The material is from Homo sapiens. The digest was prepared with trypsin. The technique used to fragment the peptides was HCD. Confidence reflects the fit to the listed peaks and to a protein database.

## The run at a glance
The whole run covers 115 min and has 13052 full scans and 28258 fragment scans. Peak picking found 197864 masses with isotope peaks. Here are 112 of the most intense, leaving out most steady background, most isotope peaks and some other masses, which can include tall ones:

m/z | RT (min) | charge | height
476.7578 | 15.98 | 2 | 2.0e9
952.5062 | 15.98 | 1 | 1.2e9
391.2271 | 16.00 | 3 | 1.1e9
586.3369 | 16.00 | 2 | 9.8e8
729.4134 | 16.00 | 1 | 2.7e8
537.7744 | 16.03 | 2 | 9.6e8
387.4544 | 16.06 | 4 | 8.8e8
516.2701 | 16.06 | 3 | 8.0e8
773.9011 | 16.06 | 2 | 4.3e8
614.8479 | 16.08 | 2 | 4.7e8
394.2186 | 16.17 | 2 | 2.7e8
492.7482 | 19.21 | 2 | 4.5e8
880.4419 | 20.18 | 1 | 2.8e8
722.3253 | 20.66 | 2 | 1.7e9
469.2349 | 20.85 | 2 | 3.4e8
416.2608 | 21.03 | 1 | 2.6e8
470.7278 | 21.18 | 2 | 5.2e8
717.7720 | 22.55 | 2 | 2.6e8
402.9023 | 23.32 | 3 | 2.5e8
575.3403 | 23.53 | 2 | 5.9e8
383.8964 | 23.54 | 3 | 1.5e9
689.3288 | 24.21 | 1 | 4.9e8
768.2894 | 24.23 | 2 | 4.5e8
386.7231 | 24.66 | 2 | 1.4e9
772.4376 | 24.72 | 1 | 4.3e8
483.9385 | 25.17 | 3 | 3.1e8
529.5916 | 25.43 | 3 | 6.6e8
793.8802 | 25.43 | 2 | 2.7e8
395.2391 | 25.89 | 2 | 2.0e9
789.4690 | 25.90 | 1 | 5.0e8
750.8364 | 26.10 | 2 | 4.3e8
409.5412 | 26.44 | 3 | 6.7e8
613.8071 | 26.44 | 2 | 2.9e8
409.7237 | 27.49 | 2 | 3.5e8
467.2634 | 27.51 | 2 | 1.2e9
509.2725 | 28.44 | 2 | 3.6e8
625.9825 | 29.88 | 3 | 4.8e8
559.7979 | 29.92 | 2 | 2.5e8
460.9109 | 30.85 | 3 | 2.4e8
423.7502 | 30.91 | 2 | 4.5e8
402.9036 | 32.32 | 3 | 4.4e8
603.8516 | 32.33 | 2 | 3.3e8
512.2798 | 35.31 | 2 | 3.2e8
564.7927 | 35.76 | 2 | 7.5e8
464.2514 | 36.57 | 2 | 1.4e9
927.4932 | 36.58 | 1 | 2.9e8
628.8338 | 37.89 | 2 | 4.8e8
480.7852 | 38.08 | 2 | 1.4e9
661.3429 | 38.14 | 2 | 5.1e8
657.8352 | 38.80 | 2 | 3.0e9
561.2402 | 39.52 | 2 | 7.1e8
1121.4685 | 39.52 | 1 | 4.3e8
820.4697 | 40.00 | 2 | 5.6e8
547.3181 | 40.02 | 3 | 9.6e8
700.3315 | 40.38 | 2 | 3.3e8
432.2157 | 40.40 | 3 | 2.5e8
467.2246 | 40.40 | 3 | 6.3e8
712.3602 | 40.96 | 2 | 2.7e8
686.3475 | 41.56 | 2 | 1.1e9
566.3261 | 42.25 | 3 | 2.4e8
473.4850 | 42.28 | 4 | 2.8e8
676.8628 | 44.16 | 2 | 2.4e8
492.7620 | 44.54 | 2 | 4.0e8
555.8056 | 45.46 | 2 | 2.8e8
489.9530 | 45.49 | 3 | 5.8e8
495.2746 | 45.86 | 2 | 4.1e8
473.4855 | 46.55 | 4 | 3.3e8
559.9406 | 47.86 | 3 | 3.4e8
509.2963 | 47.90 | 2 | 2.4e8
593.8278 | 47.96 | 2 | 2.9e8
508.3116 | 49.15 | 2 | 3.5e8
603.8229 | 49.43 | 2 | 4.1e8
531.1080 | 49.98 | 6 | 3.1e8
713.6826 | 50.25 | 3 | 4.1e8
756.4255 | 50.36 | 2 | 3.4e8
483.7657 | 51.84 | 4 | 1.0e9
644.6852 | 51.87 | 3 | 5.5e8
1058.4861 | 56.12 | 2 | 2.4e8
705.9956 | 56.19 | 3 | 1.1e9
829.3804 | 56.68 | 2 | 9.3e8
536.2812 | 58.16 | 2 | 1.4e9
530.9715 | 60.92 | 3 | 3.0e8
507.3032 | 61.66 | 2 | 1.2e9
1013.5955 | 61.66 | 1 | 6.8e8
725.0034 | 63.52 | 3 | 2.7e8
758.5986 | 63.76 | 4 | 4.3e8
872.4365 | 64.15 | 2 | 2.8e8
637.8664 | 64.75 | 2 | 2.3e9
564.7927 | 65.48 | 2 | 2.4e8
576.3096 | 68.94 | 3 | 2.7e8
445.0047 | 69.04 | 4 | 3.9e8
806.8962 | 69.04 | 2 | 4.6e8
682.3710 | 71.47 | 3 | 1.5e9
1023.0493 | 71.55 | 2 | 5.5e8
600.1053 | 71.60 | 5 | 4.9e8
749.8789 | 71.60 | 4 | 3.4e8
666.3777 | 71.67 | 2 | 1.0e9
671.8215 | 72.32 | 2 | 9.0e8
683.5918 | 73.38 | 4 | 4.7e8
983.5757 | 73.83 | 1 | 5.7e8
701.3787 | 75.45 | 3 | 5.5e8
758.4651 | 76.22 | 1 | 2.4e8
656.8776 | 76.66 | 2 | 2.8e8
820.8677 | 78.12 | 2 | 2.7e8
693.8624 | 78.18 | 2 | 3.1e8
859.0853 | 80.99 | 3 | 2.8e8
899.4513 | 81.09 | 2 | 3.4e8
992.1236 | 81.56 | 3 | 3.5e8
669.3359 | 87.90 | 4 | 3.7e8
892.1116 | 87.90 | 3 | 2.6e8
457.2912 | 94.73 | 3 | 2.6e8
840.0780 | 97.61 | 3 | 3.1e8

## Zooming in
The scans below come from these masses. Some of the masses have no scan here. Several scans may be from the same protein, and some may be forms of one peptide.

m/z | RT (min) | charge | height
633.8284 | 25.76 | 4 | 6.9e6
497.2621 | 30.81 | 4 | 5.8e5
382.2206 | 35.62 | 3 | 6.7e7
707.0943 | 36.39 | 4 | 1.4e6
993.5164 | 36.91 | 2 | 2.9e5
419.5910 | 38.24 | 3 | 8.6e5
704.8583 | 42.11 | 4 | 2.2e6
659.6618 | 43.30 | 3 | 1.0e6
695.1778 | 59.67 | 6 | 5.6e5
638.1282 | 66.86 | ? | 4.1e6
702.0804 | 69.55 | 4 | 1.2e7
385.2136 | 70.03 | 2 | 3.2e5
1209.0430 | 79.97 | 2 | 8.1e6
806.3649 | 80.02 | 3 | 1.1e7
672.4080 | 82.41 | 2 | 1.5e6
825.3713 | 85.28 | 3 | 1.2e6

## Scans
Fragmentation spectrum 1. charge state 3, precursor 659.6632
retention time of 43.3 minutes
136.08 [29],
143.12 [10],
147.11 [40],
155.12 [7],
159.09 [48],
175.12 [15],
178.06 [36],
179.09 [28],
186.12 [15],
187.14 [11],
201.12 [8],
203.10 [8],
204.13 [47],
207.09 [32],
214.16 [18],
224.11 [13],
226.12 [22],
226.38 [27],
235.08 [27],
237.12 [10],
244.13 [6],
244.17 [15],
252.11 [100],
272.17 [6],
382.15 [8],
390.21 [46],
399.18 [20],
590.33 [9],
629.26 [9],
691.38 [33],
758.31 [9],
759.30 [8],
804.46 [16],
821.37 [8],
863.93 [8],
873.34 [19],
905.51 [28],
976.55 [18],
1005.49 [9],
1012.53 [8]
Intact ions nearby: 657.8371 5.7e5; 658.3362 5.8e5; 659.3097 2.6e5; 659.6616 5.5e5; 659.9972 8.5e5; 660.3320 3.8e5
Marked peaks: y1 (147.11) | y2 (204.13) | y3 (390.21) | y5 (590.33) | y6 (691.38) | y7 (804.46) | y8 (905.51) | y9 (976.55) | b2 (252.11) | b3 (399.18) | b5 (629.26) | b6 (758.31) | b7 (873.34) | y2-H2O (186.12) | a2 (224.11) | internal-SL (201.12) | internal-DK (244.13) | W immonium (159.09)
ID: [Carbamidomethyl]-GHFTEEDKATITSLWGK - 65% or GH[Carbamidomethyl]FTEEDKATITSLWGK - 10%
Same sequence; the site is what is uncertain.

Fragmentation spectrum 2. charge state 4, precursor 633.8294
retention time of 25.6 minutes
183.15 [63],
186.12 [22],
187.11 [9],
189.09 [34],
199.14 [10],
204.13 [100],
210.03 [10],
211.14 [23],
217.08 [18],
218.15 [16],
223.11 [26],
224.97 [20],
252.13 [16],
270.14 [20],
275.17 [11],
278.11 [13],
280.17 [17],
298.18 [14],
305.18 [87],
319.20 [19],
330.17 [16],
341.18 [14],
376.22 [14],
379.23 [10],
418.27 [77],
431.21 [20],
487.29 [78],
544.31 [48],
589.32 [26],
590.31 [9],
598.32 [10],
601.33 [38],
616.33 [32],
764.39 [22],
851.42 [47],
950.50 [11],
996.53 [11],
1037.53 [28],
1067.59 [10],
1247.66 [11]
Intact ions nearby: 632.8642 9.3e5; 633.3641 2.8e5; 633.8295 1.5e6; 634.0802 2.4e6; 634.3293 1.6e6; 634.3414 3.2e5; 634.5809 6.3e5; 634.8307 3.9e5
Marked peaks: y2 (218.15) | y3 (319.20) | y5 (487.29) | y6 (601.33) | y7 (764.39) | y8 (851.42) | y9 (950.50) | y10 (1037.53) | y12 (1247.66) | b2 (189.09) | y4-NH3^2 (187.11) | internal-PAT-H2O (252.13) | internal-PAT (270.14) | internal-PIS-H2O (280.17) | internal-PIS (298.18) | internal-PATA (341.18)
ID: TSETKH[Carbamidomethyl]DTSLKPISVSYNPATAK - 15% or TSETKHDTSLK[Carbamidomethyl]PISVSYNPATAK - 5% or TSETK[Carbamidomethyl]HDTSLKPISVSYNPATAK - 5%
Same sequence; the site is what is uncertain.

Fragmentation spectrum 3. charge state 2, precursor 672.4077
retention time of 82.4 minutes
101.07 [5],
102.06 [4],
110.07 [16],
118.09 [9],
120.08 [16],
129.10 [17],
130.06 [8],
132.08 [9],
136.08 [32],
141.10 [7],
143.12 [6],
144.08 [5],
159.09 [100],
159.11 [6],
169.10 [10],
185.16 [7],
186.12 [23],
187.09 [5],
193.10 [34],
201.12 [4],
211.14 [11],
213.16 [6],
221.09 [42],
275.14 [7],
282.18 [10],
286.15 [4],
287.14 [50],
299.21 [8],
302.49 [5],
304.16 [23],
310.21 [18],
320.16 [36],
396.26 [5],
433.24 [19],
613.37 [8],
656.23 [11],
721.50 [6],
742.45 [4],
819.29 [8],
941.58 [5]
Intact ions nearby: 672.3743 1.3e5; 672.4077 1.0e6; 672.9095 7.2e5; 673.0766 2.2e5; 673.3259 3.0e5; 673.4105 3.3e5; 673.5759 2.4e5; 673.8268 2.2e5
Marked peaks: y1 (118.09) | y2 (304.16) | y5 (613.37) | b2 (221.09) | b3 (320.16) | b4 (433.24) | b8 (941.58) | y2-H2O (286.15) | a2 (193.10) | internal-VI-CO (185.16) | internal-PL (211.14) | internal-VI (213.16) | internal-IK[Carbamidomethyl] (299.21) | internal-PLV (310.21) | internal-IK[Carbamidomethyl]P (396.26) | Y immonium (136.08) | W immonium (159.09)
ID: GYVIIK[Carbamidomethyl]PLVWV - 75%

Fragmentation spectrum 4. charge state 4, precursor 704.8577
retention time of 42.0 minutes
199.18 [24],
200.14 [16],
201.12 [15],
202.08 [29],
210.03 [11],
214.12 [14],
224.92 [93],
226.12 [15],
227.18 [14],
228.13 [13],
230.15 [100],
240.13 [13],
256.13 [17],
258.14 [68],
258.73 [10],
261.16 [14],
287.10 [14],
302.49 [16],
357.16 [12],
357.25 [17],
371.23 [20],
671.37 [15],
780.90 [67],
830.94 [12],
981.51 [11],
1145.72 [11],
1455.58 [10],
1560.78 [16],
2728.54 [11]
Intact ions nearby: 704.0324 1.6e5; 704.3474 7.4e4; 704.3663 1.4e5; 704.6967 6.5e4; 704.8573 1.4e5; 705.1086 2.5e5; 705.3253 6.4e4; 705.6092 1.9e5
Marked peaks: y3 (357.25) | y13 (1560.78) | y13^2 (780.90) | b2 (258.14) | b3 (371.23) | b6 (671.37) | b2-H2O (240.13) | a2 (230.15) | internal-LL-CO (199.18) | internal-LS (201.12) | internal-SN (202.08) | internal-NV (214.12) | internal-QP (226.12) | internal-LL (227.18) | internal-GDN (287.10) | internal-PMQ (357.16)
ID: [Carbamidomethyl]-SLLSNVEGDNAVPMQHNNRPTQPLK - 40%

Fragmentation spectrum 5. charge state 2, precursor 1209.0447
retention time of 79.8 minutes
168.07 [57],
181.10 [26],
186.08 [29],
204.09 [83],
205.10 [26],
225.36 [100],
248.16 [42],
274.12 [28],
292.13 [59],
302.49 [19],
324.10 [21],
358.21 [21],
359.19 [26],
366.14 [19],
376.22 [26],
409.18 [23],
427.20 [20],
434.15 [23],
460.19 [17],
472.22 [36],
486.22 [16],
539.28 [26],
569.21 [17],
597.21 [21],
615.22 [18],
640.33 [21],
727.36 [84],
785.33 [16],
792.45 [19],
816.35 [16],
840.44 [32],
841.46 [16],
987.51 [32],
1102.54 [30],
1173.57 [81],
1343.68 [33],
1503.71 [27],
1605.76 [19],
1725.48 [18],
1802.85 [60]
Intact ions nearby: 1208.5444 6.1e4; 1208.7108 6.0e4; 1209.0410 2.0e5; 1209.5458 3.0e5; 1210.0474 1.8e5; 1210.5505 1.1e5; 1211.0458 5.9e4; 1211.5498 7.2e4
Marked peaks: y2 (248.16) | y3 (376.22) | y4 (539.28) | y5 (640.33) | y6 (727.36) | y7 (840.44) | y8 (987.51) | y9 (1102.54) | y10 (1173.57) | y12 (1343.68) | y13 (1503.71) | y16 (1802.85) | b2 (205.10) | b3 (292.13) | b5 (615.22) | y3-H2O (358.21) | y3-NH3 (359.19) | b3-H2O (274.12) | b5-H2O (597.21) | internal-YC[Carbamidomethyl] (324.10) | internal-C[Carbamidomethyl]PTT (460.19)
ID: FGSYC[Carbamidomethyl]PTTC[Carbamidomethyl]GIADFLSTYQTK - 99%

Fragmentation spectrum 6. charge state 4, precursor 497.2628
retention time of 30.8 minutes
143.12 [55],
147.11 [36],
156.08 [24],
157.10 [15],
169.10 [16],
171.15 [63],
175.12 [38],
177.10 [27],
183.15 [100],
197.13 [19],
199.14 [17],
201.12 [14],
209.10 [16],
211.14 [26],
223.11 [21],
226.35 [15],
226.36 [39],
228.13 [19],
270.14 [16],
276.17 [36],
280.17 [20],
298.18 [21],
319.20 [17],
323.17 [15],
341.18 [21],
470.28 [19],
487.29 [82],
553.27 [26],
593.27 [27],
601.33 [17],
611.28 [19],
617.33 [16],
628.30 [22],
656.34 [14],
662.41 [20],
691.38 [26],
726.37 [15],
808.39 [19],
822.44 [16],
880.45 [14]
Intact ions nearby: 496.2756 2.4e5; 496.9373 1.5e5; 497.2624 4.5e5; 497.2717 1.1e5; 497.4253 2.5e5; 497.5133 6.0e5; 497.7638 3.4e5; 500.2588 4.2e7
Marked peaks: y1 (147.11) | y3 (319.20) | y5 (487.29) | y6 (601.33) | b5 (611.28) | y2-NH3 (201.12) | b5-H2O (593.27) | internal-PAT (270.14) | internal-PIS-H2O (280.17) | internal-PIS (298.18) | internal-PATA (341.18)
ID: [Carbamidomethyl]-HDTSLKPISVSYNPATAK - 35%

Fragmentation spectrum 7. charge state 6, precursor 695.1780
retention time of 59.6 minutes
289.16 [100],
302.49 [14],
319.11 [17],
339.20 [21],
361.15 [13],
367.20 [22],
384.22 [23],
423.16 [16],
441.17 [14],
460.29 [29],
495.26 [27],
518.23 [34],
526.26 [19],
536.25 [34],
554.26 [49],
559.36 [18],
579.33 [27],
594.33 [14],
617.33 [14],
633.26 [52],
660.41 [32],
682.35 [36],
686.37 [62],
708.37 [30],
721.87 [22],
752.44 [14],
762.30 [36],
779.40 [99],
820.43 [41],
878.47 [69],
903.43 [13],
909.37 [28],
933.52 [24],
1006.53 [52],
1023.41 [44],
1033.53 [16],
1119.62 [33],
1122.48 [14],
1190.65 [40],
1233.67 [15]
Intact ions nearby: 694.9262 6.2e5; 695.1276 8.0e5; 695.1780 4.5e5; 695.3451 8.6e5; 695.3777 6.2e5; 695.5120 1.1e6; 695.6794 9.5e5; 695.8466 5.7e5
Marked peaks: y2 (289.16) | y4 (518.23) | y5 (633.26) | y6 (762.30) | y7 (909.37) | y8 (1023.41) | y9 (1122.48) | b4 (441.17) | b5 (554.26) | b6 (682.35) | b7 (779.40) | b13^2 (721.87) | b4-H2O (423.16) | b5-H2O (536.25) | a5 (526.26) | internal-INVG (384.22)
ID: HDTSLKPISVSYNPATAKEIINVGHSFHVNFEDNDNR - 90%

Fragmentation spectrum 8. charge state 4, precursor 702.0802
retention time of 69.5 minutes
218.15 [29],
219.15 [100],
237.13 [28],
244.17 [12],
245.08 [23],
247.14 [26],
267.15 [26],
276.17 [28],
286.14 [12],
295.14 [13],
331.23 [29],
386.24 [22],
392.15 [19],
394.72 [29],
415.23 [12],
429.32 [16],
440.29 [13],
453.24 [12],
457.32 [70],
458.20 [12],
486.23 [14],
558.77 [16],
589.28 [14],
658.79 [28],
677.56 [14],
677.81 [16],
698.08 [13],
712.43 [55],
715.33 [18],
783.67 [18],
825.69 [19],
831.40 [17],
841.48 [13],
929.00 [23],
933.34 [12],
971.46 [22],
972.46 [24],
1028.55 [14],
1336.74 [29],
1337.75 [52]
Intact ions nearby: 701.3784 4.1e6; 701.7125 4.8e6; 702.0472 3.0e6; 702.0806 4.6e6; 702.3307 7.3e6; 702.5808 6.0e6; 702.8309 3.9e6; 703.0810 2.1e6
Marked peaks: none
ID: unassigned

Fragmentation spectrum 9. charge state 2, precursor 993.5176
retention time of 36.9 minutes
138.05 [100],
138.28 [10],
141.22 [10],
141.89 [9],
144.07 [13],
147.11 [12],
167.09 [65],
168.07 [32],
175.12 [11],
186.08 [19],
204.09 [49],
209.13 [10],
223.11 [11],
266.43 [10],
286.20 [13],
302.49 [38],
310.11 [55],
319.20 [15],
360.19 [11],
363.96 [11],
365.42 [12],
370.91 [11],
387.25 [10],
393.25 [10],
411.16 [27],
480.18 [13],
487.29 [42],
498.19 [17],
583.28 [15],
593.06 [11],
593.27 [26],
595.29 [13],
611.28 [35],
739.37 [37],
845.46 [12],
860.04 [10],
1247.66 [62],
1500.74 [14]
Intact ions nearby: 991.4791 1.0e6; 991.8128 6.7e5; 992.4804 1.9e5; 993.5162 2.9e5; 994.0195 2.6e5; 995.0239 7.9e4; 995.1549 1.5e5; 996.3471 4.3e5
Marked peaks: y1 (147.11) | y3 (319.20) | y5 (487.29) | y12 (1247.66) | b2 (310.11) | b3 (411.16) | b4 (498.19) | b5 (611.28) | b6 (739.37) | b4-H2O (480.18) | b5-H2O (593.27) | a1 (167.09) | a5 (583.28)
ID: [Carbamidomethyl]-HDTSLKPISVSYNPATAK - 35%

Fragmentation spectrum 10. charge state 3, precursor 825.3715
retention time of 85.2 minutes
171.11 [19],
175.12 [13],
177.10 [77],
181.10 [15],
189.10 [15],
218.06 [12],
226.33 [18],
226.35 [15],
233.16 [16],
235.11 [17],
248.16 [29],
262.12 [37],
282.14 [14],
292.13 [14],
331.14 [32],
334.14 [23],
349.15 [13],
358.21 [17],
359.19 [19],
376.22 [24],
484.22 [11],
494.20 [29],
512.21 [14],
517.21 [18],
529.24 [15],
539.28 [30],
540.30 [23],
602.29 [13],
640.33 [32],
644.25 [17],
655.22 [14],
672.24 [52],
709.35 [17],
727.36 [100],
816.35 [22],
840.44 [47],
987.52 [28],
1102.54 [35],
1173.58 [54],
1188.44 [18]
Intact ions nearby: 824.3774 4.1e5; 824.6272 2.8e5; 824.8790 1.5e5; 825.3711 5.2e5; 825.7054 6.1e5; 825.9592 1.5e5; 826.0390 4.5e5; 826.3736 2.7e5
Relative to scan 5, the neutral mass is about 57.02 Da heavier. Recurring here: that scan's y3, y4, y5, y6, y7, y8, y9 and y10. Shifted by that mass: scan 5's b2 to 262.12, b3 to 349.15, b5 to 672.24.
Marked peaks: y2 (248.16) | y3 (376.22) | y4 (539.28) | y5 (640.33) | y6 (727.36) | y7 (840.44) | y8 (987.52) | y9 (1102.54) | y10 (1173.58) | b2 (262.12) | b3 (349.15) | b4 (512.21) | b5 (672.24) | b10 (1188.44) | y3-H2O (358.21) | y3-NH3 (359.19) | y6-H2O (709.35) | b3-H2O (331.14) | b4-H2O (494.20) | a1 (177.10) | a4 (484.22) | a5 (644.25) | internal-GI (171.11) | internal-C[Carbamidomethyl]G (218.06) | internal-YQ (292.13) | internal-ADF (334.14) | internal-PTTC[Carbamidomethyl]G (517.21)
ID: [Carbamidomethyl]-FGSYC[Carbamidomethyl]PTTC[Carbamidomethyl]GIADFLSTYQTK - 75%

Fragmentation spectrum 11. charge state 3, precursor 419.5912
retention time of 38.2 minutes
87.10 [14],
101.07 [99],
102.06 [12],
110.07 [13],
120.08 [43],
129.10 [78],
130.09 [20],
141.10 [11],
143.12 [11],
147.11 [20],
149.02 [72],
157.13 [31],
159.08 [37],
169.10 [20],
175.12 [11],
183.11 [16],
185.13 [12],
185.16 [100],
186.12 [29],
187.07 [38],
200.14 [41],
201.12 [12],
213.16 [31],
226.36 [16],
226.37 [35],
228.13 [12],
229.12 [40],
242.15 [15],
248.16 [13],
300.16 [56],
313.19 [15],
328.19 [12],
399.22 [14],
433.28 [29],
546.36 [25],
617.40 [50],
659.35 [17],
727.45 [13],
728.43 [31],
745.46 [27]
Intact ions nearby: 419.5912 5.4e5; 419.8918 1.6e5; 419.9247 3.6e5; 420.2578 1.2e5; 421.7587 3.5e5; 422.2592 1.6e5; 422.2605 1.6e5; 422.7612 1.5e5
Marked peaks: y1 (147.11) | y2 (248.16) | y3 (433.28) | y4 (546.36) | y5 (617.40) | y6 (745.46) | b2 (213.16) | b3 (328.19) | b4 (399.22) | y1-H2O (129.10) | y1-NH3 (130.09) | y6-H2O (727.45) | y6-NH3 (728.43) | a2 (185.16) | internal-LDA (300.16) | internal-ALQ (313.19) | Q immonium (101.07)
ID: VLDALQAIK[Carbamidomethyl]TK - 90%

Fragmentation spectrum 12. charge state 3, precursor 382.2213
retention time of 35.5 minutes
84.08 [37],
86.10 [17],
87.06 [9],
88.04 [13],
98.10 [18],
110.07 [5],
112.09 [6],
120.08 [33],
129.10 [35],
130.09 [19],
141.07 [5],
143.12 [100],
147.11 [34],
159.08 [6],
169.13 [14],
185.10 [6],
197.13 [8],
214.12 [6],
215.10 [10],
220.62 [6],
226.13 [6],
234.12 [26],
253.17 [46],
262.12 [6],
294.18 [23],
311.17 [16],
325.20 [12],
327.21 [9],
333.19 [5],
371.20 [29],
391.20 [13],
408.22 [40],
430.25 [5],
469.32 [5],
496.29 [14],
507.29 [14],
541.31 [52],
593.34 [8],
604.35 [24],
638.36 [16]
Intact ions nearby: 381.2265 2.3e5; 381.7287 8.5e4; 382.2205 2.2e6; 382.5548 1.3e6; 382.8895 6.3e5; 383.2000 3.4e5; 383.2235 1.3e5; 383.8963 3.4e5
Marked peaks: y1 (147.11) | y4 (541.31) | b5 (604.35) | y1-H2O (129.10) | y1-NH3 (130.09) | K-NH3 immonium (84.08) | L/I immonium (86.10) | N immonium (87.06) | H immonium (110.07) | F immonium (120.08)
ID: TNFLKKHEK - 70%

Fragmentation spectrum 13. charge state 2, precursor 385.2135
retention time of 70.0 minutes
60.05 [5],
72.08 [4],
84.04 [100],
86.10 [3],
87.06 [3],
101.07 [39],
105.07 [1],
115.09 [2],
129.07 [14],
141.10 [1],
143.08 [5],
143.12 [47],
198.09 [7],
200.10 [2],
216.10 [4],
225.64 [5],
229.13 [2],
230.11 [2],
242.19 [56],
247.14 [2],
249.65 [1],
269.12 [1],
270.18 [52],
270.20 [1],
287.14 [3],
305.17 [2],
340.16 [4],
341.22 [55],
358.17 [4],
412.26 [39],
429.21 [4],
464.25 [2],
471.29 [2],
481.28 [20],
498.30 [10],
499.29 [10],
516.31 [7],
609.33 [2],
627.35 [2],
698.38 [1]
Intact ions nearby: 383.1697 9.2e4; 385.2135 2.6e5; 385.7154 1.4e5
Marked peaks: y3 (341.22) | y7 (698.38) | b2 (129.07) | b5 (429.21) | a2 (101.07) | internal-GKDG (358.17)
ID: AGKDGPPK - 80%

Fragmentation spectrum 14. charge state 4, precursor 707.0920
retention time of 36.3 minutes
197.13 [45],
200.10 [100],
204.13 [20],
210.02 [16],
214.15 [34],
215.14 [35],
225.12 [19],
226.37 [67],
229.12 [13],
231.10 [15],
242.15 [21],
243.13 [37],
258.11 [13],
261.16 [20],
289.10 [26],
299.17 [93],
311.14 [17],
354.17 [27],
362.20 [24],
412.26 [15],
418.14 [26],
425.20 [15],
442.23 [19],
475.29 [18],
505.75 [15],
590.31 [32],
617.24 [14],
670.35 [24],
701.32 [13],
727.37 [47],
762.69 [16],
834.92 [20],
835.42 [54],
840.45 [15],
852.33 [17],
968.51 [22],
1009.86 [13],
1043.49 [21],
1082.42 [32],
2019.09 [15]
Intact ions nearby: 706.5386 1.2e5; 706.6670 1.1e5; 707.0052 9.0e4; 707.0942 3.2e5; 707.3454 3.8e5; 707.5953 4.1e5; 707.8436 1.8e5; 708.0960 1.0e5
Marked peaks: none
ID: unknown

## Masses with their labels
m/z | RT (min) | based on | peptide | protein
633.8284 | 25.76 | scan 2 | TSETKH[Carbamidomethyl]DTSLKPISVSYNPATAK (only a guess) | CA1, if the peptide is right
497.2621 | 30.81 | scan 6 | [Carbamidomethyl]-HDTSLKPISVSYNPATAK (only a guess) | CA1, if the peptide is right
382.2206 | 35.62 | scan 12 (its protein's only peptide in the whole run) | TNFLKKHEK (uncertain) | ORC5, if the peptide is right (rests on one peptide)
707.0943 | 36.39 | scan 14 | unknown | -
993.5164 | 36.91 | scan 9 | [Carbamidomethyl]-HDTSLKPISVSYNPATAK (only a guess) | CA1, if the peptide is right
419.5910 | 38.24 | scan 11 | VLDALQAIK[Carbamidomethyl]TK | CA1
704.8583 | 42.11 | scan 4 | [Carbamidomethyl]-SLLSNVEGDNAVPMQHNNRPTQPLK (only a guess) | CA1, if the peptide is right
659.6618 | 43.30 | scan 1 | [Carbamidomethyl]-GHFTEEDKATITSLWGK (uncertain) | HBG1 (or a close relative), if the peptide is right
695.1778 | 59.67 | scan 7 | HDTSLKPISVSYNPATAKEIINVGHSFHVNFEDNDNR | CA1
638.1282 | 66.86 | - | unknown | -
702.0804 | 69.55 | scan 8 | unknown | -
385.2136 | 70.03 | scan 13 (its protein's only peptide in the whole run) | AGKDGPPK (uncertain) | UBE2O, if the peptide is right (rests on one peptide)
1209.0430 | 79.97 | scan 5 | FGSYC[Carbamidomethyl]PTTC[Carbamidomethyl]GIADFLSTYQTK | FGG
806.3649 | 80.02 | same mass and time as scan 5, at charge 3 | FGSYC[Carbamidomethyl]PTTC[Carbamidomethyl]GIADFLSTYQTK | FGG
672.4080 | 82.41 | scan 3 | GYVIIK[Carbamidomethyl]PLVWV (uncertain) | APCS, if the peptide is right
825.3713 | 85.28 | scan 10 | [Carbamidomethyl]-FGSYC[Carbamidomethyl]PTTC[Carbamidomethyl]GIADFLSTYQTK (uncertain) | FGG, if the peptide is right

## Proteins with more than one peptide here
- Scans 7 and 11: 2 peptides of Carbonic anhydrase 1 (CA1, P00915). These scans cover residues 41-77 and 161-171 of its 261 residues. Scans 2, 4, 6 and 9 may belong here too.